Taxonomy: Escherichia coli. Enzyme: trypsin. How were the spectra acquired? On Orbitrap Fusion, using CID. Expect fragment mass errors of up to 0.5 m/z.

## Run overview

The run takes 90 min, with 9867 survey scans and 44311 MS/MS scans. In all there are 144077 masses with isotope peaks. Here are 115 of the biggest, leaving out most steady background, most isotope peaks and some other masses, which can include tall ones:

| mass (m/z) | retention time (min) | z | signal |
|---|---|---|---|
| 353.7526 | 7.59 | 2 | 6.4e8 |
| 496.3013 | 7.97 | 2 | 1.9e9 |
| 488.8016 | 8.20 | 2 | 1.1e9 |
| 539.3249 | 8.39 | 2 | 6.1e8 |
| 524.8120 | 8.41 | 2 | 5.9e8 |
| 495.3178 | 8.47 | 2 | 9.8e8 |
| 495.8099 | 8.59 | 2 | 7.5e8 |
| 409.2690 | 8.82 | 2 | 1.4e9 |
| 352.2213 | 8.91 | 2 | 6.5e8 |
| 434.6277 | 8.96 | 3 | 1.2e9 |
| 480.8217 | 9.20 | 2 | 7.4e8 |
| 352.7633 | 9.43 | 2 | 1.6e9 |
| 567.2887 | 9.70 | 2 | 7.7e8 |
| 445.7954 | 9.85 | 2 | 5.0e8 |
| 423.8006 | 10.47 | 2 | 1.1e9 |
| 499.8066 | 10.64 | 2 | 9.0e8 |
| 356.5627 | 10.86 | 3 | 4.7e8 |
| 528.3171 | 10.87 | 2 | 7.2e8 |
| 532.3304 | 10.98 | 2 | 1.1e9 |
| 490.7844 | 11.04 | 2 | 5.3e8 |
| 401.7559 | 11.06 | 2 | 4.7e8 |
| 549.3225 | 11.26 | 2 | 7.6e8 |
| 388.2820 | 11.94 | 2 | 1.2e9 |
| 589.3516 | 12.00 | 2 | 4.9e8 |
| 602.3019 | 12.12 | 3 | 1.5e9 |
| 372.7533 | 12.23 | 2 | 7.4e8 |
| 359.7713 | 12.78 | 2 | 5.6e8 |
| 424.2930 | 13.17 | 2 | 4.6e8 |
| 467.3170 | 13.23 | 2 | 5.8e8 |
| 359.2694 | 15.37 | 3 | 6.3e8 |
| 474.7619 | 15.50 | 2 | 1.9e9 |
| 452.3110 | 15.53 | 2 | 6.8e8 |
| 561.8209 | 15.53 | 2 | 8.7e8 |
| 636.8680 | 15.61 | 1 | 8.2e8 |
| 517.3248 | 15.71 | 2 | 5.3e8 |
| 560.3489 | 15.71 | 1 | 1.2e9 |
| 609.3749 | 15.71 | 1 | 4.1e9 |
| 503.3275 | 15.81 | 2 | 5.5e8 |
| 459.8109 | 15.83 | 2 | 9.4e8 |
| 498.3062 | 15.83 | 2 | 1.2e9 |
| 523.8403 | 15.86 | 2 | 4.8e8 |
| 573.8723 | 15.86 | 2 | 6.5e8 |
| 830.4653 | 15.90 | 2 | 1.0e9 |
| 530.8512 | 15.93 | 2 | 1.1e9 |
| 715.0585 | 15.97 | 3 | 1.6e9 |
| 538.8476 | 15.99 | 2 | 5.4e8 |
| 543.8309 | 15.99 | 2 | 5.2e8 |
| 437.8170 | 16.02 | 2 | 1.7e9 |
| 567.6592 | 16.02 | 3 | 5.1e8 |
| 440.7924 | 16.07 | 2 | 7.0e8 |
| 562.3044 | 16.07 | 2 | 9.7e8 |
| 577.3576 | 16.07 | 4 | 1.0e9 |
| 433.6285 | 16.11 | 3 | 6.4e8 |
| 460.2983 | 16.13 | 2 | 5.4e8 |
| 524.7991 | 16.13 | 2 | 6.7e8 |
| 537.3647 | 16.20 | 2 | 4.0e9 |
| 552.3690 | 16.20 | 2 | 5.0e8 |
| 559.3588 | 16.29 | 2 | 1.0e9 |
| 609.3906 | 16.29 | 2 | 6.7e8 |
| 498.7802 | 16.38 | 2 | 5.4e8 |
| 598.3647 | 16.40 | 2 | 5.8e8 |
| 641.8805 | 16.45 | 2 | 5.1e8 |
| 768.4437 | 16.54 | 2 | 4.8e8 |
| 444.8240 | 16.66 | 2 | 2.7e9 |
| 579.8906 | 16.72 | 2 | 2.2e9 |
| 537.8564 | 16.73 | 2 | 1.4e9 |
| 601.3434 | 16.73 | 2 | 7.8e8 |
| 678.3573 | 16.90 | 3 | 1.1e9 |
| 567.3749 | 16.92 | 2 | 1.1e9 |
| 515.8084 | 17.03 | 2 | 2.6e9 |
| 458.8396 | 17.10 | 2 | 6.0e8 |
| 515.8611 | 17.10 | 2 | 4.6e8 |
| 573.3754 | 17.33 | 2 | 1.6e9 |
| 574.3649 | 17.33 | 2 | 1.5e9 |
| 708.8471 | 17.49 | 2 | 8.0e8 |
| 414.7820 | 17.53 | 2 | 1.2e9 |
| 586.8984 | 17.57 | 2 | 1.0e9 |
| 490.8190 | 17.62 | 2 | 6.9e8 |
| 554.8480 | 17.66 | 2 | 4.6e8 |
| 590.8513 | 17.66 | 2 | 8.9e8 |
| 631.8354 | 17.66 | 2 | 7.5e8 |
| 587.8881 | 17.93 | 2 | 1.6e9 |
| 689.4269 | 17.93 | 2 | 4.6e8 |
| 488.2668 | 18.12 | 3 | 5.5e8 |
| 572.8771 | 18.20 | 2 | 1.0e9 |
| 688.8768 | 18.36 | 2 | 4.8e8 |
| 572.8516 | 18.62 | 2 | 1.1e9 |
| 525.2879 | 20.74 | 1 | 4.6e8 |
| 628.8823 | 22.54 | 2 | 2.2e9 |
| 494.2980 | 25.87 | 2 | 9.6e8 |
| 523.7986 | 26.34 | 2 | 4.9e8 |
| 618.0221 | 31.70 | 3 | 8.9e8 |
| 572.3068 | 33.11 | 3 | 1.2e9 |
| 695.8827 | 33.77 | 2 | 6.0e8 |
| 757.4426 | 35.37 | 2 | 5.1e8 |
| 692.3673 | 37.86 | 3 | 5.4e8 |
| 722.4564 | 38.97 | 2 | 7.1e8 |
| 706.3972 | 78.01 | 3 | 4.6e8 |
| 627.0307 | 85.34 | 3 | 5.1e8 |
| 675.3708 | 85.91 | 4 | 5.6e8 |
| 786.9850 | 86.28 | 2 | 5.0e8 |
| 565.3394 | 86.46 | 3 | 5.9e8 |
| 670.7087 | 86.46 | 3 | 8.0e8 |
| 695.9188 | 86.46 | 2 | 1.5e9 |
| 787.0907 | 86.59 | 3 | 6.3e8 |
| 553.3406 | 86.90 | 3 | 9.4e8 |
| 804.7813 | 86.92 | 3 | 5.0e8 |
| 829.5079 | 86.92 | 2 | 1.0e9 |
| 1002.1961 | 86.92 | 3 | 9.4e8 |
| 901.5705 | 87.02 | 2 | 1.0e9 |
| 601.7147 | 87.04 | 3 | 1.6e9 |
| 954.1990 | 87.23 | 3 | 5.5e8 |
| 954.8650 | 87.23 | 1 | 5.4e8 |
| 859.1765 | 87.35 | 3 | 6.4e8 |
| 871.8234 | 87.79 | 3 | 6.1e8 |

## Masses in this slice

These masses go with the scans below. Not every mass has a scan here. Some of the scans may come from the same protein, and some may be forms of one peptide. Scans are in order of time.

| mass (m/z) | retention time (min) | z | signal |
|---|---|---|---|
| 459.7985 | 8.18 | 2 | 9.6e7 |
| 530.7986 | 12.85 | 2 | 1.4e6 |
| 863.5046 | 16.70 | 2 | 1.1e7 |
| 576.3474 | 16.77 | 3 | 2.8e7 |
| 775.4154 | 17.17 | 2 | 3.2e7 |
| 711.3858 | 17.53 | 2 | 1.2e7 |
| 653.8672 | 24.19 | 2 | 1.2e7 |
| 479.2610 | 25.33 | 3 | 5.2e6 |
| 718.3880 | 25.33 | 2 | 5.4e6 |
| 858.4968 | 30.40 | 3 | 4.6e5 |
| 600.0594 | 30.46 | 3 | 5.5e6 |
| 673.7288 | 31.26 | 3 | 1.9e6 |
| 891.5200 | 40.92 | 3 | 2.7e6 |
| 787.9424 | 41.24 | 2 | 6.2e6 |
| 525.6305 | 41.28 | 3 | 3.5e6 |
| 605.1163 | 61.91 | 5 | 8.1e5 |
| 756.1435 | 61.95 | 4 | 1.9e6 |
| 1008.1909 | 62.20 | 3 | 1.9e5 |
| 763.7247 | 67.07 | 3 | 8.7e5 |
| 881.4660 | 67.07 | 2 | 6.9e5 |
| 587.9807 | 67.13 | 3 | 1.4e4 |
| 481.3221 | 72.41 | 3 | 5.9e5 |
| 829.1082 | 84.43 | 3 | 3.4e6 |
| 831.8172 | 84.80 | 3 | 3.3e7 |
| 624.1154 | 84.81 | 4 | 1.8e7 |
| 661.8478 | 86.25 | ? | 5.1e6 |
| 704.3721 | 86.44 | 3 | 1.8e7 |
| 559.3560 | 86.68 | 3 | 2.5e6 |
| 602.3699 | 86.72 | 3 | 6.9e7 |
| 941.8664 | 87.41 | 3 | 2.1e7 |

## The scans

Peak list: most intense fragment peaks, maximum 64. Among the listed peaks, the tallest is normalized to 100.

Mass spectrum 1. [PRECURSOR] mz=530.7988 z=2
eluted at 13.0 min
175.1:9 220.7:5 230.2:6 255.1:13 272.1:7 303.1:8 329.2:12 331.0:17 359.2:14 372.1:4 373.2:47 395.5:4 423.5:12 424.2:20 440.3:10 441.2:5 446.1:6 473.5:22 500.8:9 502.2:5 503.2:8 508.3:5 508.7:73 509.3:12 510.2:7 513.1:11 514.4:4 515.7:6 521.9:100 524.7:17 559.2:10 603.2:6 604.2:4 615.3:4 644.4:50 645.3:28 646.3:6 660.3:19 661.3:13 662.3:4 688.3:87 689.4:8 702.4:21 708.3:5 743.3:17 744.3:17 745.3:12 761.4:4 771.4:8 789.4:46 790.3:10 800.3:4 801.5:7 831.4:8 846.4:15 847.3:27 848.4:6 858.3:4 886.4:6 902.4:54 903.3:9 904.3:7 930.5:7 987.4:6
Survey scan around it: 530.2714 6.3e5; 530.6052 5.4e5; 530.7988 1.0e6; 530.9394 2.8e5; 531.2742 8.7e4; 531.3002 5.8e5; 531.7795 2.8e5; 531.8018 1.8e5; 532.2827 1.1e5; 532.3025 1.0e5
Fragment annotation:
- 175.1: y(1) +R
- 272.1: y(2) +P
- 373.2: y(3) +T
- 502.2: y(4) +E
- 615.3: y(5) +L
- 702.4: y(6) +S
- 359.2: b(1) +(tmt)-E
- 446.1: b(2) +S
- 559.2: b(3) +L
- 688.3: b(4) +E
- 789.4: b(5) +T
- 886.4: b(6) +P
- 255.1: y(2)-NH3
- 771.4: b(5)-H2O
- 660.3: a(4)
- 761.4: a(5)
- 521.9: p-H2O++
- 689.4: b(4) iso1
- 790.3: b(5) iso1
Match: (tmt)-ESLETPR
Chance of being right: 0.99
Protein: 6-phosphogluconate dehydrogenase, decarboxylating (gnd, P00350)

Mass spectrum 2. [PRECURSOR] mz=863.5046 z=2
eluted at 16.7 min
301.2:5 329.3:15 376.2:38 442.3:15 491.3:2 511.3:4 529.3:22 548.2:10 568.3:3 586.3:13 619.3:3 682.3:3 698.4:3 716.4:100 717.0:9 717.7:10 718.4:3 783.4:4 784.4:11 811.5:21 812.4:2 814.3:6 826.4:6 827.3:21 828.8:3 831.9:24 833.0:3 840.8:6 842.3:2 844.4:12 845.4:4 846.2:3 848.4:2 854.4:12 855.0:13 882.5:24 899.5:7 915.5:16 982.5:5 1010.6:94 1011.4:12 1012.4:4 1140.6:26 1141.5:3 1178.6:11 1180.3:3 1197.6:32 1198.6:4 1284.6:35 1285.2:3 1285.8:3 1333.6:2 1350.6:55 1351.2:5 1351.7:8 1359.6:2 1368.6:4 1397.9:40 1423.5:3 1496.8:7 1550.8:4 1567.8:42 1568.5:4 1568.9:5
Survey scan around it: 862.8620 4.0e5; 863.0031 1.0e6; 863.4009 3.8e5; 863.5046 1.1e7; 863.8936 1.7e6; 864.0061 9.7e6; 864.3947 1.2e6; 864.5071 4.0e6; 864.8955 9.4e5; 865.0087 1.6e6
Fragment annotation:
- 376.2: y(1) +K(tmt)
- 491.3: y(2) +D
- 548.2: y(3) +G
- 619.3: y(4) +A
- 716.4: y(5) +P
- 844.4: y(6) +Q
- 915.5: y(7) +A
- 1140.6: y(9) +PQ
- 1197.6: y(10) +G
- 1284.6: y(11) +S
- 1397.9: y(12) +L
- 329.3: b(1) +(tmt)-V
- 442.3: b(2) +L
- 529.3: b(3) +S
- 586.3: b(4) +G
- 811.5: b(6) +PQ
- 882.5: b(7) +A
- 1010.6: b(8) +Q
- 1178.6: b(10) +PA
- 1350.6: b(12) +GD
- 698.4: y(5)-H2O
- 826.4: y(6)-H2O
- 827.3: y(6)-NH3
- 511.3: b(3)-H2O
- 568.3: b(4)-H2O
- 1333.6: b(12)-NH3
- 301.2: a(1)
- 783.4: a(6)
- 982.5: a(8)
- 854.4: p-H2O++
- 812.4: b(6) iso1
- 845.4: y(6) iso1
- 1011.4: b(8) iso1
- 1141.5: y(9) iso1
- 1198.6: y(10) iso1
Match: (tmt)-VLSGPQAQPAGDK(tmt)
Chance of being right: 0.99
Protein: 6-phosphogluconate dehydrogenase, decarboxylating (gnd, P00350)

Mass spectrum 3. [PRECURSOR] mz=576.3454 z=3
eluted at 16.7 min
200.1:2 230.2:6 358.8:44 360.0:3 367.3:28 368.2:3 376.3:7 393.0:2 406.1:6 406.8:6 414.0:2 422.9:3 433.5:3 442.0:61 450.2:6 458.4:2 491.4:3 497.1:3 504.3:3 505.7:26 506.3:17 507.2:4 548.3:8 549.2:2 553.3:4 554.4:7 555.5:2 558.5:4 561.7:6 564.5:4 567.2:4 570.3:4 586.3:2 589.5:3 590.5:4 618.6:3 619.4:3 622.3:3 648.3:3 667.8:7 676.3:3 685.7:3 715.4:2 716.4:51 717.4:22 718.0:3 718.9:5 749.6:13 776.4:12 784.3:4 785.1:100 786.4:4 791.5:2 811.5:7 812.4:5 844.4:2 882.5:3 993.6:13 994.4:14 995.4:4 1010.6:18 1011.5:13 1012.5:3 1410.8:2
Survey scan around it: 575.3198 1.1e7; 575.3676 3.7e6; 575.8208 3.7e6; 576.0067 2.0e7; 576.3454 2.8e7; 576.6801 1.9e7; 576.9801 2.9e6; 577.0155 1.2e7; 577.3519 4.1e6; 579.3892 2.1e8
Fragment annotation:
- 376.3: y(1) +K(tmt)
- 491.4: y(2) +D
- 548.3: y(3) +G
- 619.4: y(4) +A
- 716.4: y(5) +P
- 358.8: y(5)++
- 844.4: y(6) +Q
- 422.9: y(6)++
- 458.4: y(7)++ +A
- 586.3: b(4)
- 811.5: b(6) +PQ
- 882.5: b(7) +A
- 442.0: b(7)++
- 1010.6: b(8) +Q
- 505.7: b(8)++
- 554.4: b(9)++ +P
- 993.6: b(8)-NH3
- 549.2: y(3) iso1
- 717.4: y(5) iso1
- 1011.5: b(8) iso1
Match: (tmt)-VLSGPQAQPAGDK(tmt) with an M+1 precursor
Chance of being right: 0.90
Protein: 6-phosphogluconate dehydrogenase, decarboxylating (gnd, P00350)

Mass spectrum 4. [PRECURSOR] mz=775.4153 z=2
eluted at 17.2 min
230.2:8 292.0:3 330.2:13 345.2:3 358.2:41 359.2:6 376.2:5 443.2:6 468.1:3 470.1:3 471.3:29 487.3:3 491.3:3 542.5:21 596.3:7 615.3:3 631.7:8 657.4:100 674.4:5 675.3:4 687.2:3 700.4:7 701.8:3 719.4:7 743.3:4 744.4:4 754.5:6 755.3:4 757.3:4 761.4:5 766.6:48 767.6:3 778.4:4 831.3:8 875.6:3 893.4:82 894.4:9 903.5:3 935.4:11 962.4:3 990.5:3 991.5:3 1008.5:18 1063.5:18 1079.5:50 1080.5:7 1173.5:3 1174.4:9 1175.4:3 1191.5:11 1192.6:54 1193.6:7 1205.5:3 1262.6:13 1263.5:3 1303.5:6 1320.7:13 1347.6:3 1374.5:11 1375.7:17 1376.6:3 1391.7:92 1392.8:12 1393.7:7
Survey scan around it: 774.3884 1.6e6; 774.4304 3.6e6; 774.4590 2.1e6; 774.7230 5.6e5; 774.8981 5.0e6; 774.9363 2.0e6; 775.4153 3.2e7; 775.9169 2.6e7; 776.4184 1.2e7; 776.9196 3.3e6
Fragment annotation:
- 487.3: y(4)
- 615.3: y(5) +Q
- 778.4: y(6) +Y
- 893.4: y(7) +D
- 1008.5: y(8) +D
- 1079.5: y(9) +A
- 1192.6: y(10) +I
- 358.2: b(1) +(tmt)-Q
- 471.3: b(2) +I
- 542.5: b(3) +A
- 657.4: b(4) +D
- 935.4: b(6) +DY
- 1063.5: b(7) +Q
- 1191.5: b(8) +Q
- 1262.6: b(9) +A
- 1375.7: b(10) +L
- 761.4: y(6)-NH3
- 990.5: y(8)-H2O
- 991.5: y(8)-NH3
- 754.5: b(5)-H2O
- 1173.5: b(8)-H2O
- 1174.4: b(8)-NH3
- 330.2: a(1)
- 443.2: a(2)
- 744.4: a(5)
- 766.6: p-H2O++
- 894.4: y(7) iso1
- 1080.5: y(9) iso1
- 1175.4: b(8)-NH3 iso1
- 1193.6: y(10) iso1
- 1263.5: b(9) iso1
- 1376.6: b(10) iso1
Match: (tmt)-QIADDYQQALR
Chance of being right: 0.99
Protein: 6-phosphogluconate dehydrogenase, decarboxylating (gnd, P00350)

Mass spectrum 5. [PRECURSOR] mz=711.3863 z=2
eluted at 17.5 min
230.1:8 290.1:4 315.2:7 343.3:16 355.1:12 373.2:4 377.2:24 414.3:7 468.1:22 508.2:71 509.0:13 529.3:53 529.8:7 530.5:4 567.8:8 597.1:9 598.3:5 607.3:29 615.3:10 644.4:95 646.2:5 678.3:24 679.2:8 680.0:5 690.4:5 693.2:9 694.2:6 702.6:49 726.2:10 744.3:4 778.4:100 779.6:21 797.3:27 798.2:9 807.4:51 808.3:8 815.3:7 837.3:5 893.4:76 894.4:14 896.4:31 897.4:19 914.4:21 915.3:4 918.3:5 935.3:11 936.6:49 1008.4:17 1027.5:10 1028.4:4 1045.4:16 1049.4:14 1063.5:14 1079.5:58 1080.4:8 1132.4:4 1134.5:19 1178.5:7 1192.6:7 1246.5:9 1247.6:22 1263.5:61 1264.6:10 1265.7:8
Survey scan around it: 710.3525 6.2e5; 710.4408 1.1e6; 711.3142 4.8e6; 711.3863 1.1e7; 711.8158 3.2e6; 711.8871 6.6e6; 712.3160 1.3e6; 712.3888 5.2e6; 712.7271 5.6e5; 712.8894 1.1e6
Compared with scan 4, the neutral mass is about 128.06 Da lighter. Shared peaks include that scan's y(5), y(6), y(7), y(8) and y(9). Shifted by that mass: scan 4's b(2) to 343.3 (b(1) here), b(3) to 414.3 (b(2) here), b(4) to 529.3 (b(3) here), b(6) to 807.4 (b(5) here), b(7) to 935.3 (b(6) here).
Fragment annotation:
- 615.3: y(5)
- 778.4: y(6) +Y
- 893.4: y(7) +D
- 1008.4: y(8) +D
- 1079.5: y(9) +A
- 343.3: b(1) +(tmt)-I
- 414.3: b(2) +A
- 529.3: b(3) +D
- 644.4: b(4) +D
- 807.4: b(5) +Y
- 935.3: b(6) +Q
- 1063.5: b(7) +Q
- 1134.5: b(8) +A
- 1247.6: b(9) +L
- 918.3: b(6)-NH3
- 1045.4: b(7)-H2O
- 315.2: a(1)
- 702.6: p-H2O++
- 779.6: y(6) iso1
- 808.3: b(5) iso1
- 894.4: y(7) iso1
- 1080.4: y(9) iso1
Match: (tmt)-IADDYQQALR
Chance of being right: 0.99
Protein: 6-phosphogluconate dehydrogenase, decarboxylating (gnd, P00350)

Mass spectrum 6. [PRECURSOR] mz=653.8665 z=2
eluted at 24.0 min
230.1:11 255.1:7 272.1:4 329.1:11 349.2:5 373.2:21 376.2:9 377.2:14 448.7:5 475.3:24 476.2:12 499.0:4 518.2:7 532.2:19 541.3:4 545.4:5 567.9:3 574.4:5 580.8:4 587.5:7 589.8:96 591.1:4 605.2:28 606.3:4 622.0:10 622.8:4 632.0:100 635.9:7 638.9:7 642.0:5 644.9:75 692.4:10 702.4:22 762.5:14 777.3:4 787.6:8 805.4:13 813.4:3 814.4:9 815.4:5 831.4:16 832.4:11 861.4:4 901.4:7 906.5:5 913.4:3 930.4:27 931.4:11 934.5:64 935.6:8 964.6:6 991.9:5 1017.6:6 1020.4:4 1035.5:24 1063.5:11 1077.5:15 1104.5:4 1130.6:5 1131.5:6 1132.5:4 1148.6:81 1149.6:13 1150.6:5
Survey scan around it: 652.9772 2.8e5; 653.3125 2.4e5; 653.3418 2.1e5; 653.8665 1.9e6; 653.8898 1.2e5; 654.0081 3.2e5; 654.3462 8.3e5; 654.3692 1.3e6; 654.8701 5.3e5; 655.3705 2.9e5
Against scan 1, the neutral mass is about 246.14 Da heavier. Recurring here: that scan's y(2), y(3) and y(6). Moved by the same mass: that scan's b(1) to 605.2 (b(3) here), b(2) to 692.4 (b(4) here), b(3) to 805.4 (b(5) here), b(4) to 934.5 (b(6) here), b(5) to 1035.5 (b(7) here).
Fragment annotation:
- 272.1: y(2) +PR
- 373.2: y(3) +T
- 702.4: y(6) +SLE
- 831.4: y(7) +E
- 930.4: y(8) +V
- 377.2: b(1) +(tmt)-F
- 476.2: b(2) +V
- 605.2: b(3) +E
- 692.4: b(4) +S
- 805.4: b(5) +L
- 934.5: b(6) +E
- 1035.5: b(7) +T
- 255.1: y(2)-NH3
- 813.4: y(7)-H2O
- 814.4: y(7)-NH3
- 913.4: y(8)-NH3
- 1017.6: b(7)-H2O
- 349.2: a(1)
- 906.5: a(6)
- 644.9: p-H2O++
- 606.3: b(3) iso1
- 815.4: y(7)-NH3 iso1
- 832.4: y(7) iso1
- 931.4: y(8) iso1
- 935.6: b(6) iso1
Match: (tmt)-FVESLETPR
Chance of being right: 0.99
Protein: 6-phosphogluconate dehydrogenase, decarboxylating (gnd, P00350)

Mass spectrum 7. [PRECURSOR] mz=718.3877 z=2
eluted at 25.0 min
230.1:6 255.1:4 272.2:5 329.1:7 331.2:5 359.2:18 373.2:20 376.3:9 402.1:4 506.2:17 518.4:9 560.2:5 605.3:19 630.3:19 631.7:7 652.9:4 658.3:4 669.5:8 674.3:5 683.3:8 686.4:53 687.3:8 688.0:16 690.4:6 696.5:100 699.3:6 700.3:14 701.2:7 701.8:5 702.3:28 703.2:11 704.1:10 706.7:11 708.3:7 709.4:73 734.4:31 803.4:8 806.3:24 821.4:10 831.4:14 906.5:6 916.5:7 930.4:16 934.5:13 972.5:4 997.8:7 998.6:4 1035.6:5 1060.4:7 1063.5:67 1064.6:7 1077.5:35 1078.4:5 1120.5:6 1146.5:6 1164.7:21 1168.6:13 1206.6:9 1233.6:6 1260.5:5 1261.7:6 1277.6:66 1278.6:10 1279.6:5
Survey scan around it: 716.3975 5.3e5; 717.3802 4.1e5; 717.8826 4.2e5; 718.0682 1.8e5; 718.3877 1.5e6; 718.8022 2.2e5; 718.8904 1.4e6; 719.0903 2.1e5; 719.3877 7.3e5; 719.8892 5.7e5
Compared with scan 6, this peptide measures about 129.04 Da heavier. Recurring here: scan 6's y(2), y(3), y(6), y(7) and y(8). Shifted by that mass: scan 6's b(1) to 506.2 (b(2) here), b(2) to 605.3 (b(3) here), b(3) to 734.4 (b(4) here), b(4) to 821.4 (b(5) here), b(5) to 934.5 (b(6) here).
Fragment annotation:
- 272.2: y(2) +PR
- 373.2: y(3) +T
- 702.3: y(6) +SLE
- 831.4: y(7) +E
- 930.4: y(8) +V
- 1077.5: y(9) +F
- 359.2: b(1) +(tmt)-E
- 506.2: b(2) +F
- 605.3: b(3) +V
- 734.4: b(4) +E
- 821.4: b(5) +S
- 934.5: b(6) +L
- 1063.5: b(7) +E
- 1164.7: b(8) +T
- 1261.7: b(9) +P
- 255.1: y(2)-NH3
- 1060.4: y(9)-NH3
- 803.4: b(5)-H2O
- 916.5: b(6)-H2O
- 1146.5: b(8)-H2O
- 331.2: a(1)
- 906.5: a(6)
- 1035.6: a(7)
- 1233.6: a(9)
- 709.4: p-H2O++
- 703.2: y(6) iso1
- 1064.6: b(7) iso1
- 1078.4: y(9) iso1
Match: (tmt)-EFVESLETPR
Chance of being right: 0.99
Protein: 6-phosphogluconate dehydrogenase, decarboxylating (gnd, P00350)

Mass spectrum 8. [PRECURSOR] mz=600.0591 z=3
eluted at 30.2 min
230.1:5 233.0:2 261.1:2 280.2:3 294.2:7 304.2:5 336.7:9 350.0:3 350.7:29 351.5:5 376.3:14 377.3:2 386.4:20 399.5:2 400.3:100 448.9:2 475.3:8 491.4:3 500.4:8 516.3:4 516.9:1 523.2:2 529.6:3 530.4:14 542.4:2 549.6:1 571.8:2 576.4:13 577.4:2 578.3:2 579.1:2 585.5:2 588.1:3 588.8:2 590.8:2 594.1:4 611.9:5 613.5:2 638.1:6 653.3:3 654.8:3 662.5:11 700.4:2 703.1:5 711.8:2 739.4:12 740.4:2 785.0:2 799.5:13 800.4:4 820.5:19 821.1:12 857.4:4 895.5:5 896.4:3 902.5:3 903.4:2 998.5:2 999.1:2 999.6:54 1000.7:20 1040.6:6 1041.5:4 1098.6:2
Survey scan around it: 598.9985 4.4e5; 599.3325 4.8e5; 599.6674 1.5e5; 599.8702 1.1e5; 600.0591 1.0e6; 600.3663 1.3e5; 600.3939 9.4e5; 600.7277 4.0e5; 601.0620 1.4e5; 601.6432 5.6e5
Fragment annotation:
- 376.3: y(1) +K(tmt)
- 475.3: y(2) +V
- 576.4: y(3) +T
- 739.4: y(4) +Y
- 902.5: y(5) +Y
- 999.6: y(6) +P
- 500.4: y(6)++
- 1098.6: y(7) +V
- 700.4: b(2) +(tmt)-K(tmt)L
- 350.7: b(2)++
- 799.5: b(3) +V
- 400.3: b(3)++
- 530.4: b(5)++ +PY
- 611.9: b(6)++ +Y
- 662.5: b(7)++ +T
- 711.8: b(8)++ +V
- 377.3: y(1) iso1
- 577.4: y(3) iso1
- 740.4: y(4) iso1
- 800.4: b(3) iso1
- 903.4: y(5) iso1
- 1000.7: y(6) iso1
Match: (tmt)-K(tmt)LVPYYTVK(tmt)
Chance of being right: 0.99
Protein: 6-phosphogluconate dehydrogenase, decarboxylating (gnd, P00350)

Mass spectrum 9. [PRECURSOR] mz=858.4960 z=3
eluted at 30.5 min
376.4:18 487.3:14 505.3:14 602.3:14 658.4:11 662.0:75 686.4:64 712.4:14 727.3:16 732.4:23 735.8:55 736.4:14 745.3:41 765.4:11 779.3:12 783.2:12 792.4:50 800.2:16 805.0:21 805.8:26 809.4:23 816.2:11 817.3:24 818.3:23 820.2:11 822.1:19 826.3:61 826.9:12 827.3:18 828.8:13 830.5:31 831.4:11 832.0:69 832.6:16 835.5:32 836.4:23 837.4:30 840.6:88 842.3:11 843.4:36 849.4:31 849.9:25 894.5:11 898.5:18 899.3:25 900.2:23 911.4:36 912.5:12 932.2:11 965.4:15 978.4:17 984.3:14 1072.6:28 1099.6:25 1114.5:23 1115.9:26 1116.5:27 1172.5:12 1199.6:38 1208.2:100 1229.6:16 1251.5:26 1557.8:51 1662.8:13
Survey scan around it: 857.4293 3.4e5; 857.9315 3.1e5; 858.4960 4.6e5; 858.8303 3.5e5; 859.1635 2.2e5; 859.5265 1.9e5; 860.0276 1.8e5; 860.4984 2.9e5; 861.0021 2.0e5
Fragment annotation:
- 376.4: y(1) +K(tmt)
- 505.3: y(2) +E
- 765.4: y(4) +FI
- 894.5: y(5) +E
- 965.4: y(6) +A
- 662.0: y(7)++ +K(tmt)
- 1662.8: y(11)
- 832.0: y(11)++
- 1072.6: y(16)++
- 1116.5: y(17)++ +S
- 487.3: b(3) +(tmt)-LSG
- 712.4: b(5) +PQ
- 911.4: b(7) +AQ
- 1251.5: b(11)
- 805.0: b(12)++ +K(tmt)
- 840.6: b(13)++ +A
- 978.4: b(15)++ +EF
- 1099.6: b(17)++ +IE
- 783.2: b(6) or y(10)++
- 912.5: b(7) iso1
Match: (tmt)-LSGPQAQPAGDK(tmt)AEFIEK(tmt)
Chance of being right: 0.99
Protein: 6-phosphogluconate dehydrogenase, decarboxylating (gnd, P00350)

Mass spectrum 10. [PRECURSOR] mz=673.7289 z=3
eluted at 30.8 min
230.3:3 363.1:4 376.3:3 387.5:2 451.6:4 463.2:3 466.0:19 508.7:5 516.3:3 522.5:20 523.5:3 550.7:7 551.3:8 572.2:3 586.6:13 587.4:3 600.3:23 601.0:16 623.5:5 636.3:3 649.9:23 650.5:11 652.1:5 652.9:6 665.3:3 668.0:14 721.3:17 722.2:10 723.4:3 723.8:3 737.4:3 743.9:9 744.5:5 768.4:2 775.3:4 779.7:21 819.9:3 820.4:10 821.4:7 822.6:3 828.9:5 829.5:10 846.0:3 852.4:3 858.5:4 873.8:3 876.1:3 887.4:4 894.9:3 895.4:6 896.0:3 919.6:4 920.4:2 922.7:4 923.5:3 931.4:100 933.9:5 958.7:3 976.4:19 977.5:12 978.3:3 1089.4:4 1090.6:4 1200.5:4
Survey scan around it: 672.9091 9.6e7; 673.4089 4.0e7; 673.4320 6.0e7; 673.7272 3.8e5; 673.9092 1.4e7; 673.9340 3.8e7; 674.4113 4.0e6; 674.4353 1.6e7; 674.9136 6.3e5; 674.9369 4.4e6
Fragment annotation:
- 363.1: y(3) +MGR
- 721.3: y(7)
- 820.4: y(8) +V
- 919.6: y(9) +V
- 976.4: y(10) +G
- 466.0: b(4)++
- 522.5: b(5)++ +I
- 551.3: b(6)++ +G
- 600.3: b(7)++ +V
- 649.9: b(8)++ +V
- 743.9: b(10)++ +GM
- 779.7: b(11)++ +A
- 828.9: b(12)++ +V
- 668.0: p-H2O+++
- 722.2: y(7) iso1
- 821.4: y(8) iso1
- 977.5: y(10) iso1
Match: (tmt)-SK(tmt)QQIGVVGMAVMGR
Chance of being right: 0.99
Protein: 6-phosphogluconate dehydrogenase, decarboxylating (gnd, P00350)

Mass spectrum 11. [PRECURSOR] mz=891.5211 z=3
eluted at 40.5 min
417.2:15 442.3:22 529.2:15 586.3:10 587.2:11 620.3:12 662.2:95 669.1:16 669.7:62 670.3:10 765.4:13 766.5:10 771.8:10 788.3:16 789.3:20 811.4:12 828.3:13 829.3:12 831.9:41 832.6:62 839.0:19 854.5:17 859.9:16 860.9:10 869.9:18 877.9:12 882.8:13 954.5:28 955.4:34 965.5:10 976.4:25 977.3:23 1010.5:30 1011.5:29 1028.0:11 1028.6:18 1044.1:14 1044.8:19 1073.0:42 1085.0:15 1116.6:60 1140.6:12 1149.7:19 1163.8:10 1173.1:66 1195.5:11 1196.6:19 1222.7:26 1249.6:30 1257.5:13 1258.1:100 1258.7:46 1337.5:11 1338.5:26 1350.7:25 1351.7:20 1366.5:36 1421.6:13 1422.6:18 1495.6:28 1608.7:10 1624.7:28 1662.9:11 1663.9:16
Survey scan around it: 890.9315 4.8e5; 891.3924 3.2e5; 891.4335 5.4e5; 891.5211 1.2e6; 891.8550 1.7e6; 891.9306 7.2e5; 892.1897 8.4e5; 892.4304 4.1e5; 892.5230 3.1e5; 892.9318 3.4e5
Relative to scan 9, this peptide measures about 99.08 Da heavier. The peaks in common include scan 9's y(4), y(6), y(7)++, y(11), y(11)++, y(16)++ and y(17)++. Moved by the same mass, divided by the ion's charge: scan 9's b(3) to 586.3 (b(4) here), b(5) to 811.4 (b(6) here), b(7) to 1010.5 (b(8) here), b(11) to 1350.7 (b(12) here), b(15)++ to 1028.0 (b(16)++ here).
Fragment annotation:
- 765.4: y(4)
- 965.5: y(6) +AE
- 662.2: y(7)++ +K(tmt)
- 1662.9: y(11)
- 831.9: y(11)++
- 1044.1: y(15)++
- 1073.0: y(16)++ +G
- 1116.6: y(17)++ +S
- 1173.1: y(18)++ +L
- 442.3: b(2) +(tmt)-VL
- 529.2: b(3) +S
- 586.3: b(4) +G
- 811.4: b(6) +PQ
- 1010.5: b(8) +AQ
- 1350.7: b(12)
- 954.5: b(15)++ +K(tmt)AE
- 1028.0: b(16)++ +F
- 1085.0: b(17)++ +I
- 1163.8: y(18)-H2O++
- 854.5: b(13)++ or a(7)
- 1351.7: b(12) iso1
Match: (tmt)-VLSGPQAQPAGDK(tmt)AEFIEK(tmt)
Chance of being right: 0.99
Protein: 6-phosphogluconate dehydrogenase, decarboxylating (gnd, P00350)

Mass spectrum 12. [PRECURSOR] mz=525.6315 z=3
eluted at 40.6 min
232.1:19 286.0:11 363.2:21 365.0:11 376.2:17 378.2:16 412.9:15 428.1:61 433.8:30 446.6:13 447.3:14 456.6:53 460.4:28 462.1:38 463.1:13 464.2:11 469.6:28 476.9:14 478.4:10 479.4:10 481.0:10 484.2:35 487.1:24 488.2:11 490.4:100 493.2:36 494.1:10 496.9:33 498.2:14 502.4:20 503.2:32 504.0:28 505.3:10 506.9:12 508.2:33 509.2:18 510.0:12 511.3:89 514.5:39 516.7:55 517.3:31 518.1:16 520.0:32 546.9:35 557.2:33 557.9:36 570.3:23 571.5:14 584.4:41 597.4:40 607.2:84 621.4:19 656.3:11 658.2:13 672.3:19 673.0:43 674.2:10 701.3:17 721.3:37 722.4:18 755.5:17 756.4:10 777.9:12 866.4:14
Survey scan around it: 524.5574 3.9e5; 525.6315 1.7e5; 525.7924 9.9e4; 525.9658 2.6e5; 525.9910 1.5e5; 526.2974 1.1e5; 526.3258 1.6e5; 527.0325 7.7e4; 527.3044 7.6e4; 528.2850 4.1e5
Relative to scan 10, this peptide measures about 444.29 Da lighter. Recurring here: that scan's y(3) and y(7). Moved by the same mass, divided by the ion's charge: scan 10's b(8)++ to 428.1 (b(6)++ here), b(11)++ to 557.2 (b(9)++ here), b(12)++ to 607.2 (b(10)++ here).
Fragment annotation:
- 232.1: y(2) +GR
- 363.2: y(3) +M
- 462.1: y(4) +V
- 721.3: y(7) +GMA
- 460.4: y(9)++ +VV
- 656.3: b(4)
- 755.5: b(5) +V
- 428.1: b(6)++ +V
- 456.6: b(7)++ +G
- 557.2: b(9)++ +MA
- 607.2: b(10)++ +V
- 520.0: p-H2O+++
- 463.1: y(4) iso1
- 722.4: y(7) iso1
- 756.4: b(5) iso1
Match: (tmt)-QQIGVVGMAVMGR
Chance of being right: 0.90
Protein: 6-phosphogluconate dehydrogenase, decarboxylating (gnd, P00350)

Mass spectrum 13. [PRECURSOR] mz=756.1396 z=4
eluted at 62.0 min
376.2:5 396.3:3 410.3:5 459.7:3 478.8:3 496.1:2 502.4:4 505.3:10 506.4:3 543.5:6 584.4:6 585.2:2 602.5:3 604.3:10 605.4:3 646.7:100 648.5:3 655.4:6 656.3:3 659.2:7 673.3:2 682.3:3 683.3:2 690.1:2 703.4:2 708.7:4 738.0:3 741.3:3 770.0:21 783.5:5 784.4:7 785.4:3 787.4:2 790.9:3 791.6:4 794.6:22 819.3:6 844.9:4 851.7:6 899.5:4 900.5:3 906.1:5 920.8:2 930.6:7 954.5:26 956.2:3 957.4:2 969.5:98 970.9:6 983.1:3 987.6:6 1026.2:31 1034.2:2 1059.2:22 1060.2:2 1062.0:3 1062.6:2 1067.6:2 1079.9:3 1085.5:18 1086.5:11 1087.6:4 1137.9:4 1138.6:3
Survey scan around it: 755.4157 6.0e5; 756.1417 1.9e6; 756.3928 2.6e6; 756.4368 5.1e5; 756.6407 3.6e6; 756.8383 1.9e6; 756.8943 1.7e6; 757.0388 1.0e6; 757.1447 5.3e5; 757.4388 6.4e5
Fragment annotation:
- 376.2: y(1) +K(tmt)
- 790.9: y(13)++
- 646.7: y(16)+++ +PC(cam)V
- 1062.0: y(18)++ +GE
- 584.4: b(4)
- 655.4: b(5) +A
- 784.4: b(6) +E
- 899.5: b(7) +D
- 1085.5: b(9) +GE
- 585.2: b(4) iso1
- 656.3: b(5) iso1
- 785.4: b(6) iso1
- 900.5: b(7) iso1
- 1086.5: b(9) iso1
Match: (tmt)-IAAVAEDGEPC(cam)VTYIGADGAGHYVK(tmt)
Chance of being right: 0.90
Protein: 6-phosphogluconate dehydrogenase, decarboxylating (gnd, P00350)

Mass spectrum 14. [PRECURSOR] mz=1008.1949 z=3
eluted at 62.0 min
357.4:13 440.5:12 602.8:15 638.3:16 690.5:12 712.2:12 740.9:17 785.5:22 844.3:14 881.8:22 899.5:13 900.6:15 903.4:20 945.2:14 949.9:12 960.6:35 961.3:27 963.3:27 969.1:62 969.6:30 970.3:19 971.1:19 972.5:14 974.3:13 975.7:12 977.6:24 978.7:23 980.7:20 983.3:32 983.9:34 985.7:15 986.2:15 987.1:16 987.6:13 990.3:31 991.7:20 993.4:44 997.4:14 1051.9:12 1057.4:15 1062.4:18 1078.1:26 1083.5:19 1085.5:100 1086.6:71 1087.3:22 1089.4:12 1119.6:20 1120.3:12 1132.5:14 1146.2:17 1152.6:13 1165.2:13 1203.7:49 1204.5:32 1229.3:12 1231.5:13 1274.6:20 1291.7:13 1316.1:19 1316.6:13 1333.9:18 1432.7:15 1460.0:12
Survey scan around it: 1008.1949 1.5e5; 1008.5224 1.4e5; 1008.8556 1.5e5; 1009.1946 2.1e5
Fragment annotation:
- 638.3: y(3) +YVK(tmt)
- 903.4: y(6) +AGH
- 960.6: y(7) +G
- 1203.7: y(10) +GAD
- 1316.6: y(11) +I
- 969.1: y(16)++
- 1062.4: y(18)++ +GE
- 1119.6: y(19)++ +D
- 899.5: b(7)
- 1085.5: b(9) +GE
- 974.3: b(17)++
- 1274.6: b(23)++
- 740.9: y(12)++ or y(19)-H2O+++
- 1086.6: b(9) iso1
- 1204.5: y(10) iso1
Match: (tmt)-IAAVAEDGEPC(cam)VTYIGADGAGHYVK(tmt) with an M+1 precursor
Chance of being right: 0.90
Protein: 6-phosphogluconate dehydrogenase, decarboxylating (gnd, P00350)

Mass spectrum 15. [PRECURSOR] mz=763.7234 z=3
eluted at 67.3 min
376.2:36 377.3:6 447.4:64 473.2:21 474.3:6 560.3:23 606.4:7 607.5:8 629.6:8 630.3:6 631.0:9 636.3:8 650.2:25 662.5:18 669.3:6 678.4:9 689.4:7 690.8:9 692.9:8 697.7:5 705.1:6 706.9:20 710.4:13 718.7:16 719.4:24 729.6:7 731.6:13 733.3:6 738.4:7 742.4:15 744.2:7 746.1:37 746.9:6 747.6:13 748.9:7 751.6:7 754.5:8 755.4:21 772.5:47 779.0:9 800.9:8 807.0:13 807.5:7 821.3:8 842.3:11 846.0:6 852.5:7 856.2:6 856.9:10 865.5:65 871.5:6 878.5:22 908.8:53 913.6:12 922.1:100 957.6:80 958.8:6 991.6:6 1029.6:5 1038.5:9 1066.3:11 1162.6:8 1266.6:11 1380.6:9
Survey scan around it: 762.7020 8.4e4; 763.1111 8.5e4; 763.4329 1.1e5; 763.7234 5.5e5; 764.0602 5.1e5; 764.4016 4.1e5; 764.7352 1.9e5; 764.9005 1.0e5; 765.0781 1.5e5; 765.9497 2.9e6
Fragment annotation:
- 376.2: y(1) +K(tmt)
- 447.4: y(2) +A
- 560.3: y(3) +I
- 689.4: y(4) +E
- 719.4: y(10)++
- 738.4: b(4)
- 852.5: b(5) +N
- 1038.5: b(6) +W
- 1266.6: b(8) +DL
- 1380.6: b(9) +N
- 690.8: b(9)++
- 772.5: b(10)++ +Y
- 800.9: b(11)++ +G
- 865.5: b(12)++ +E
- 922.1: b(13)++ +I
- 957.6: b(14)++ +A
- 710.4: y(10)-H2O++ or a(4)
- 377.3: y(1) iso1
Match: (tmt)-SEEYNWDLNYGEIAK(tmt)
Chance of being right: 0.99
Protein: 6-phosphogluconate dehydrogenase, decarboxylating (gnd, P00350)

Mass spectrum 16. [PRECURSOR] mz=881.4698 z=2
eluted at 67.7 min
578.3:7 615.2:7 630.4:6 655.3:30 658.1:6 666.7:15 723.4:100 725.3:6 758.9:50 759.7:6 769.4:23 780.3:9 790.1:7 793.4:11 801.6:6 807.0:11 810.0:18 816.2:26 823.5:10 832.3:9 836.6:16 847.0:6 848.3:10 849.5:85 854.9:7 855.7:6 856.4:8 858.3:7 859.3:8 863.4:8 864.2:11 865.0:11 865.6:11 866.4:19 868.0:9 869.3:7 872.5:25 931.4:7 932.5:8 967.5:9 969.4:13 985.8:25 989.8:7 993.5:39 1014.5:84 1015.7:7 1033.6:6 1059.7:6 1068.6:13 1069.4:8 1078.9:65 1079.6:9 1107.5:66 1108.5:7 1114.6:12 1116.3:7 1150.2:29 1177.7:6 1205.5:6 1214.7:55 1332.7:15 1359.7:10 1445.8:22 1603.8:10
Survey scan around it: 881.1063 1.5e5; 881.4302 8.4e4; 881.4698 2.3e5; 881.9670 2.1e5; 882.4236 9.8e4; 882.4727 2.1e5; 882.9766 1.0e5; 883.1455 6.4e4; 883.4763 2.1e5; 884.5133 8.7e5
Fragment annotation:
- 655.3: y(6)
- 769.4: y(7) +N
- 969.4: y(9) +AE
- 630.4: b(4)
- 793.4: b(5) +Y
- 993.5: b(7) +AE
- 1107.5: b(8) +N
- 1332.7: b(10) +PQ
- 1445.8: b(11) +I
- 1114.6: y(10)-H2O
- 1079.6: a(8)
- 872.5: p-H2O++
- 1108.5: b(8) iso1
Match: (tmt)-ITDAYAENPQIANL
Chance of being right: 0.99
Protein: 6-phosphogluconate dehydrogenase, decarboxylating (gnd, P00350)

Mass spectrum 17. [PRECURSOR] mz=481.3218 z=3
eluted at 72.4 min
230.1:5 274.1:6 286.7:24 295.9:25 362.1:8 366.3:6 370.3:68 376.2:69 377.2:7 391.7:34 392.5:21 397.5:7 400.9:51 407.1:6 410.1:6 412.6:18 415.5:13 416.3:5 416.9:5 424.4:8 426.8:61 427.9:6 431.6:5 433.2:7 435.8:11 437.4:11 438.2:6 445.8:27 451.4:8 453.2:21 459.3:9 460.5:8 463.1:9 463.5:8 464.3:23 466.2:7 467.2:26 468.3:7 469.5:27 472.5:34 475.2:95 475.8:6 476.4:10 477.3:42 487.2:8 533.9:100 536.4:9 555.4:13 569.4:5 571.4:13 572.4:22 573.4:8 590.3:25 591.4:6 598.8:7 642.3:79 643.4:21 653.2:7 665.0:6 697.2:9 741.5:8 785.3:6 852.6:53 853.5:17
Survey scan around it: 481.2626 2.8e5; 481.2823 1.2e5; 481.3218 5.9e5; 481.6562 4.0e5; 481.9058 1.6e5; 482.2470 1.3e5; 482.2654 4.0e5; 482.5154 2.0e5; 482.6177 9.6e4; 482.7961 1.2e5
Fragment annotation:
- 376.2: y(1) +K(tmt)
- 477.3: y(2) +T
- 590.3: y(3) +L
- 295.9: y(3)++
- 400.9: y(5)++ +PI
- 571.4: b(3) +(tmt)-ELV
- 642.3: b(4) +A
- 370.3: b(5)++ +P
- 852.6: b(6) +I
- 426.8: b(6)++
- 533.9: b(8)++ +LT
- 459.3: y(2)-H2O
- 572.4: y(3)-H2O
- 475.2: p-H2O+++
- 377.2: y(1) iso1
- 591.4: y(3) iso1
- 643.4: b(4) iso1
- 853.5: b(6) iso1
Match: (tmt)-ELVAPILTK(tmt)
Chance of being right: 0.99
Protein: 6-phosphogluconate dehydrogenase, decarboxylating (gnd, P00350)

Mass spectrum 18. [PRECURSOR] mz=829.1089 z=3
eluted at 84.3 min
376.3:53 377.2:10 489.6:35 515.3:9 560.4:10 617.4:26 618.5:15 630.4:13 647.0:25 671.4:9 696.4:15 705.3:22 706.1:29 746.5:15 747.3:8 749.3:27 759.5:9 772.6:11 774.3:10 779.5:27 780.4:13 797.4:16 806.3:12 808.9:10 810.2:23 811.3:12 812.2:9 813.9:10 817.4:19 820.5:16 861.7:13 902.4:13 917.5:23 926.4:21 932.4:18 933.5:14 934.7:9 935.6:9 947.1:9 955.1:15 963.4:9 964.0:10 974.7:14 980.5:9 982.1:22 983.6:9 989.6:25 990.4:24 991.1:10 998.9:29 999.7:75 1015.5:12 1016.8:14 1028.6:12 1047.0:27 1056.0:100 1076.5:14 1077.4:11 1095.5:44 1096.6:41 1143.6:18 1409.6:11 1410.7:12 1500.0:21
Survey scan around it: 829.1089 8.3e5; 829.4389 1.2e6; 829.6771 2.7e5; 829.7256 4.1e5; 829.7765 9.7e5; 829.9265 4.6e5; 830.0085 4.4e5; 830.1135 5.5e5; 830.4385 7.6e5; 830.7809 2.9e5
Fragment annotation:
- 376.3: y(1) +K(tmt)
- 489.6: y(2) +L
- 560.4: y(3) +A
- 617.4: y(4) +G
- 746.5: y(5) +E
- 932.4: y(7) +GE
- 989.6: y(8) +G
- 1076.5: y(9) +S
- 1095.5: b(8)
- 1409.6: b(12)
- 705.3: b(12)++
- 963.4: b(18)++
- 998.9: b(19)++ +A
- 1056.0: b(20)++ +L
- 647.0: b(11)-H2O++
- 377.2: y(1) iso1
- 747.3: y(5) iso1
- 933.5: y(7) iso1
- 1077.4: y(9) iso1
Match: (tmt)-SAEGFNFIGTGVSGGEEGALK(tmt)
Chance of being right: 0.99
Protein: 6-phosphogluconate dehydrogenase, decarboxylating (gnd, P00350)

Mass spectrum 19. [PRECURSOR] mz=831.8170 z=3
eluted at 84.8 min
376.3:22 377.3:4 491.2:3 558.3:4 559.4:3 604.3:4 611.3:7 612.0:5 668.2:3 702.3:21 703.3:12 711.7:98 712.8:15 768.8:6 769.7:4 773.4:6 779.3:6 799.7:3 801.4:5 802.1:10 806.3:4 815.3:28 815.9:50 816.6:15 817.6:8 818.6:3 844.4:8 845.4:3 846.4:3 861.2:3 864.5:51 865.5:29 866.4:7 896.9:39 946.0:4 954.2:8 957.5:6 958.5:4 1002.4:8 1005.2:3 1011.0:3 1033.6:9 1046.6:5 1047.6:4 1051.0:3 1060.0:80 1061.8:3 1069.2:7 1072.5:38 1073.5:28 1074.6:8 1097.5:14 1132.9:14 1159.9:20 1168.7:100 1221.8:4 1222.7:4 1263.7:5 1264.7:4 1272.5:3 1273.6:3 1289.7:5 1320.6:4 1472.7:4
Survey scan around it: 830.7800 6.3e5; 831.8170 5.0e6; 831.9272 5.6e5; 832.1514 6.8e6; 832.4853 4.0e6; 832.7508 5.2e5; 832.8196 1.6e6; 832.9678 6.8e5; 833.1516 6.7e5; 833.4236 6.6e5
Fragment annotation:
- 376.3: y(1) +K(tmt)
- 491.2: y(2) +D
- 604.3: y(3) +L
- 864.5: y(5) +PY
- 1221.8: y(6) +K(tmt)
- 611.3: y(6)++
- 711.7: y(8)++ +SL
- 861.2: y(11)++ +AID
- 896.9: y(12)++ +A
- 954.2: y(13)++ +D
- 1097.5: y(17)++
- 702.3: b(6)
- 773.4: b(7) +A
- 844.4: b(8) +A
- 957.5: b(9) +I
- 1072.5: b(10) +D
- 1272.5: b(12) +SL
- 815.9: b(13)++ +K(tmt)
- 1060.0: b(17)++
- 816.6: y(10)-H2O++
- 377.3: y(1) iso1
- 703.3: b(6) iso1
- 845.4: b(8) iso1
- 865.5: y(5) iso1
- 958.5: b(9) iso1
- 1073.5: b(10) iso1
- 1222.7: y(6) iso1
- 1273.6: b(12) iso1
Match: (tmt)-AGAGTDAAIDSLK(tmt)PYLDK(tmt)
Chance of being right: 0.99
Protein: 6-phosphogluconate dehydrogenase, decarboxylating (gnd, P00350)

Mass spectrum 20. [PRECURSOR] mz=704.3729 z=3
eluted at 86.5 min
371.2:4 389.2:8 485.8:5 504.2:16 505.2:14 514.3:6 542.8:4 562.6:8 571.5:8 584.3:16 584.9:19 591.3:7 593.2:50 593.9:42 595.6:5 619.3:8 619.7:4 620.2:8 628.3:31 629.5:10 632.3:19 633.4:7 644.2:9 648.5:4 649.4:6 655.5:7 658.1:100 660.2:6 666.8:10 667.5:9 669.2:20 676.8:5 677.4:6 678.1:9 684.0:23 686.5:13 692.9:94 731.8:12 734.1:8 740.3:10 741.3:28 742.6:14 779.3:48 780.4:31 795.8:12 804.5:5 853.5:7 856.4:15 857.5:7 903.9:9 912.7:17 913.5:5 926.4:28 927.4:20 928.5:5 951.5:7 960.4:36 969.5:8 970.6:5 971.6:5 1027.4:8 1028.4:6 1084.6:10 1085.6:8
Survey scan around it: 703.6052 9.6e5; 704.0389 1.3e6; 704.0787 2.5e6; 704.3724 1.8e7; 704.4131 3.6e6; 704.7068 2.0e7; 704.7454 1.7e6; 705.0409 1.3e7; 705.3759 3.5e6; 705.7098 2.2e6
Fragment annotation:
- 389.2: y(3) +TIR
- 504.2: y(4) +D
- 632.3: y(5) +Q
- 779.3: y(6) +F
- 926.4: y(7) +F
- 1027.4: y(8) +T
- 514.3: y(8)++
- 571.5: y(9)++ +N
- 742.6: y(13)++
- 741.3: b(5)
- 856.4: b(6) +D
- 485.8: b(8)++ +GG
- 1084.6: b(9) +N
- 542.8: b(9)++
- 593.2: b(10)++ +T
- 666.8: b(11)++ +F
- 740.3: b(12)++ +F
- 804.5: b(13)++ +Q
- 584.3: b(10)-H2O++
- 628.3: b(4) or y(11)++
- 912.7: b(15)++ or y(16)++
- 633.4: y(5) iso1
- 780.4: y(6) iso1
- 857.5: b(6) iso1
- 927.4: y(7) iso1
- 1028.4: y(8) iso1
- 1085.6: b(9) iso1
Match: (tmt)-GDIIIDGGNTFFQDTIR
Chance of being right: 0.99
Protein: 6-phosphogluconate dehydrogenase, decarboxylating (gnd, P00350)

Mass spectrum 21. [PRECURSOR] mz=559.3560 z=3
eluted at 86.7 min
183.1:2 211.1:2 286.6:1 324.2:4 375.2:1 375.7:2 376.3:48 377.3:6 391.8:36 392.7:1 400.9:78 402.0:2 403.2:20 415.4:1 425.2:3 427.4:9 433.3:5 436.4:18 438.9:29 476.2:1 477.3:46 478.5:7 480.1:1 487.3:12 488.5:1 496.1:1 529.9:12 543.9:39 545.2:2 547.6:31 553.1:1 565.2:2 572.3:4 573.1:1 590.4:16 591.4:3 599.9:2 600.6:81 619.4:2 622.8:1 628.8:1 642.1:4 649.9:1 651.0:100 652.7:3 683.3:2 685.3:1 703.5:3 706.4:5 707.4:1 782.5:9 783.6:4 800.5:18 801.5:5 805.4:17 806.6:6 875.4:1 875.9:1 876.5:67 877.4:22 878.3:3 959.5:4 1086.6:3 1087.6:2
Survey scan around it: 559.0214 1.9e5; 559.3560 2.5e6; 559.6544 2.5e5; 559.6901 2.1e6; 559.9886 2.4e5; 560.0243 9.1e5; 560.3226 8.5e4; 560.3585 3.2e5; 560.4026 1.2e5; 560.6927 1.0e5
Relative to scan 17, the neutral mass is about 234.10 Da heavier. The peaks in common include scan 17's y(1), y(2), y(3) and y(5)++. Shifted by that mass, divided by the ion's charge: that scan's b(3) to 805.4 (b(5) here), b(4) to 876.5 (b(6) here), b(5)++ to 487.3 (b(7)++ here), b(6) to 1086.6 (b(8) here), b(6)++ to 543.9 (b(8)++ here).
Fragment annotation:
- 376.3: y(1) +K(tmt)
- 477.3: y(2) +T
- 590.4: y(3) +L
- 703.5: y(4) +I
- 800.5: y(5) +P
- 400.9: y(5)++
- 436.4: y(6)++ +A
- 706.4: b(4)
- 805.4: b(5) +V
- 403.2: b(5)++
- 876.5: b(6) +A
- 438.9: b(6)++
- 487.3: b(7)++ +P
- 1086.6: b(8) +I
- 543.9: b(8)++
- 600.6: b(9)++ +L
- 651.0: b(10)++ +T
- 782.5: y(5)-H2O
- 391.8: y(5)-H2O++
- 427.4: y(6)-H2O++
- 642.1: b(10)-H2O++
- 565.2: a(3)
- 377.3: y(1) iso1
- 707.4: b(4) iso1
- 783.6: y(5)-H2O iso1
- 801.5: y(5) iso1
- 806.6: b(5) iso1
- 877.4: b(6) iso1
- 1087.6: b(8) iso1
Match: (tmt)-AYELVAPILTK(tmt)
Chance of being right: 0.99
Protein: 6-phosphogluconate dehydrogenase, decarboxylating (gnd, P00350)

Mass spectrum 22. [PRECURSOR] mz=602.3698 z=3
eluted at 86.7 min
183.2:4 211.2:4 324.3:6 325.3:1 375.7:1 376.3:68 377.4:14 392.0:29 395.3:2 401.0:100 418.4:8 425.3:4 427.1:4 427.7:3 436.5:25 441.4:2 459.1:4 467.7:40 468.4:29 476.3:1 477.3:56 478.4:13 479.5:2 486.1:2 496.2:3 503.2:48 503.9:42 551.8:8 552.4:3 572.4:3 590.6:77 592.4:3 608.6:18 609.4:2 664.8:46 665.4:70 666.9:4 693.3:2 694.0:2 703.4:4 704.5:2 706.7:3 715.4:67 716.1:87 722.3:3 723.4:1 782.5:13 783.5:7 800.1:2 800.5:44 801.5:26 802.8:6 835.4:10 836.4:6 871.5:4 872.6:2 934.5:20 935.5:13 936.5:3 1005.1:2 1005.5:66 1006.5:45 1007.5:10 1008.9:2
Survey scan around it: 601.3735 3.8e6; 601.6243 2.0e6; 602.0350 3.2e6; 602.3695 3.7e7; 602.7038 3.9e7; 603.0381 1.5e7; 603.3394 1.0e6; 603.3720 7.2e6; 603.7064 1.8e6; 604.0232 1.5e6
Against scan 21, the neutral mass is about 129.04 Da heavier. Shared peaks include scan 21's y(1), y(2), y(4), y(5), y(5)++ and y(6)++. Shifted by that mass, divided by the ion's charge: scan 21's b(4) to 835.4 (b(5) here), b(5) to 934.5 (b(6) here), b(5)++ to 467.7 (b(6)++ here), b(6) to 1005.5 (b(7) here), b(6)++ to 503.2 (b(7)++ here).
Fragment annotation:
- 376.3: y(1) +K(tmt)
- 477.3: y(2) +T
- 703.4: y(4) +IL
- 800.5: y(5) +P
- 401.0: y(5)++
- 871.5: y(6) +A
- 436.5: y(6)++
- 722.3: b(4)
- 835.4: b(5) +L
- 418.4: b(5)++
- 934.5: b(6) +V
- 467.7: b(6)++
- 1005.5: b(7) +A
- 503.2: b(7)++
- 551.8: b(8)++ +P
- 608.6: b(9)++ +I
- 664.8: b(10)++ +L
- 715.4: b(11)++ +T
- 572.4: y(3)-H2O
- 782.5: y(5)-H2O
- 377.4: y(1) iso1
- 478.4: y(2) iso1
- 704.5: y(4) iso1
- 723.4: b(4) iso1
- 801.5: y(5) iso1
- 836.4: b(5) iso1
- 872.6: y(6) iso1
- 935.5: b(6) iso1
- 1006.5: b(7) iso1
Match: (tmt)-EAYELVAPILTK(tmt)
Chance of being right: 0.99
Protein: 6-phosphogluconate dehydrogenase, decarboxylating (gnd, P00350)

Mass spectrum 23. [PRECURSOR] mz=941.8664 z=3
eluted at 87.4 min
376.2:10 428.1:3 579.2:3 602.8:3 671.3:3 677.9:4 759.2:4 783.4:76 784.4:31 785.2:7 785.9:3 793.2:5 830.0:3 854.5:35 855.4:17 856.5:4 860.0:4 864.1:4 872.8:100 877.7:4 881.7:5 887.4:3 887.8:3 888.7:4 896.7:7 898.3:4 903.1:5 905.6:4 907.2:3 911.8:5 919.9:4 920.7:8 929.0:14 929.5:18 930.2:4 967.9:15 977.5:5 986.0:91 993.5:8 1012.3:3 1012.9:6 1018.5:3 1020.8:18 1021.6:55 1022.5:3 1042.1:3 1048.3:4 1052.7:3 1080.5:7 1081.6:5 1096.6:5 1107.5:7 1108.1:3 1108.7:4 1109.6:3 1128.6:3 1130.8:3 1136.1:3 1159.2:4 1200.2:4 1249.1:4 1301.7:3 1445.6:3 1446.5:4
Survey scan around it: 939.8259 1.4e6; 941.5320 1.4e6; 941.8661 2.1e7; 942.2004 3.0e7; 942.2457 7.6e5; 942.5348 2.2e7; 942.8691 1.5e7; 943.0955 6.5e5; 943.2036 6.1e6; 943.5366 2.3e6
Fragment annotation:
- 376.2: y(1) +K(tmt)
- 783.4: y(4) +PYF
- 854.5: y(5) +A
- 993.5: b(7)
- 1107.5: b(8) +N
- 872.8: b(14)++
- 929.5: b(15)++ +L
- 986.0: b(16)++ +L
- 1020.8: b(17)++ +A
- 784.4: y(4) iso1
- 855.4: y(5) iso1
Match: (tmt)-ITDAYAENPQIANLLLAPYFK(tmt)
Chance of being right: 0.99
Protein: 6-phosphogluconate dehydrogenase, decarboxylating (gnd, P00350)

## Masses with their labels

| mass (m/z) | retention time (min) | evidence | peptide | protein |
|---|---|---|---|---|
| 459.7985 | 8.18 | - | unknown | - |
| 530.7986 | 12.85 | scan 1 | (tmt)-ESLETPR | gnd |
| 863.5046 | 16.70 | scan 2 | (tmt)-VLSGPQAQPAGDK(tmt) | gnd |
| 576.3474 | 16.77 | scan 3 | (tmt)-VLSGPQAQPAGDK(tmt) with an M+1 precursor | gnd |
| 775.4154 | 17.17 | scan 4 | (tmt)-QIADDYQQALR | gnd |
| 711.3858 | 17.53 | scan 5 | (tmt)-IADDYQQALR | gnd |
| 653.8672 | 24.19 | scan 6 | (tmt)-FVESLETPR | gnd |
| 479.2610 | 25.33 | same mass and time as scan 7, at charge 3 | (tmt)-EFVESLETPR | gnd |
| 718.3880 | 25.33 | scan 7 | (tmt)-EFVESLETPR | gnd |
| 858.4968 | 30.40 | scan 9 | (tmt)-LSGPQAQPAGDK(tmt)AEFIEK(tmt) | gnd |
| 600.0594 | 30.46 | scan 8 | (tmt)-K(tmt)LVPYYTVK(tmt) | gnd |
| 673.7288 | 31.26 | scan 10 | (tmt)-SK(tmt)QQIGVVGMAVMGR | gnd |
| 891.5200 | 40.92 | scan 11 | (tmt)-VLSGPQAQPAGDK(tmt)AEFIEK(tmt) | gnd |
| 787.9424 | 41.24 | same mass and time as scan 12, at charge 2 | (tmt)-QQIGVVGMAVMGR | gnd |
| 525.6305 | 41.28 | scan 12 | (tmt)-QQIGVVGMAVMGR | gnd |
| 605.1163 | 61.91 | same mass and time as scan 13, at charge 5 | (tmt)-IAAVAEDGEPC(cam)VTYIGADGAGHYVK(tmt) | gnd |
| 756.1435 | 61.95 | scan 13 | (tmt)-IAAVAEDGEPC(cam)VTYIGADGAGHYVK(tmt) | gnd |
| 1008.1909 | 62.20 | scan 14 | (tmt)-IAAVAEDGEPC(cam)VTYIGADGAGHYVK(tmt) with an M+1 precursor | gnd |
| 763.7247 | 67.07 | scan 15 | (tmt)-SEEYNWDLNYGEIAK(tmt) | gnd |
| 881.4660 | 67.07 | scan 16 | (tmt)-ITDAYAENPQIANL | gnd |
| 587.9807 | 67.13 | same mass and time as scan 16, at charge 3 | (tmt)-ITDAYAENPQIANL | gnd |
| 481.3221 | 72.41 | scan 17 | (tmt)-ELVAPILTK(tmt) | gnd |
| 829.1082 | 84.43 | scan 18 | (tmt)-SAEGFNFIGTGVSGGEEGALK(tmt) | gnd |
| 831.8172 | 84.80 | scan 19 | (tmt)-AGAGTDAAIDSLK(tmt)PYLDK(tmt) | gnd |
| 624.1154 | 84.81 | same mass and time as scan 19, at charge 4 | (tmt)-AGAGTDAAIDSLK(tmt)PYLDK(tmt) | gnd |
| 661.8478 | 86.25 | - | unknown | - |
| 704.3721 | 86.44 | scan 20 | (tmt)-GDIIIDGGNTFFQDTIR | gnd |
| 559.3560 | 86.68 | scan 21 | (tmt)-AYELVAPILTK(tmt) | gnd |
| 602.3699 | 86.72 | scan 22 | (tmt)-EAYELVAPILTK(tmt) | gnd |
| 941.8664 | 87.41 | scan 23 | (tmt)-ITDAYAENPQIANLLLAPYFK(tmt) | gnd |

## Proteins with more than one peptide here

- Scans 1, 2, 3, 4, 5, 6, 7, 8, 9, 10, 11, 12, 13, 14, 15, 16, 17, 18, 19, 20, 21, 22 and 23: 21 peptides of 6-phosphogluconate dehydrogenase, decarboxylating (gnd, P00350). These scans cover residues 2-16, 50-68, 76-110, 116-136, 147-183, 302-320, 344-358 and 374-405 of its 468 residues.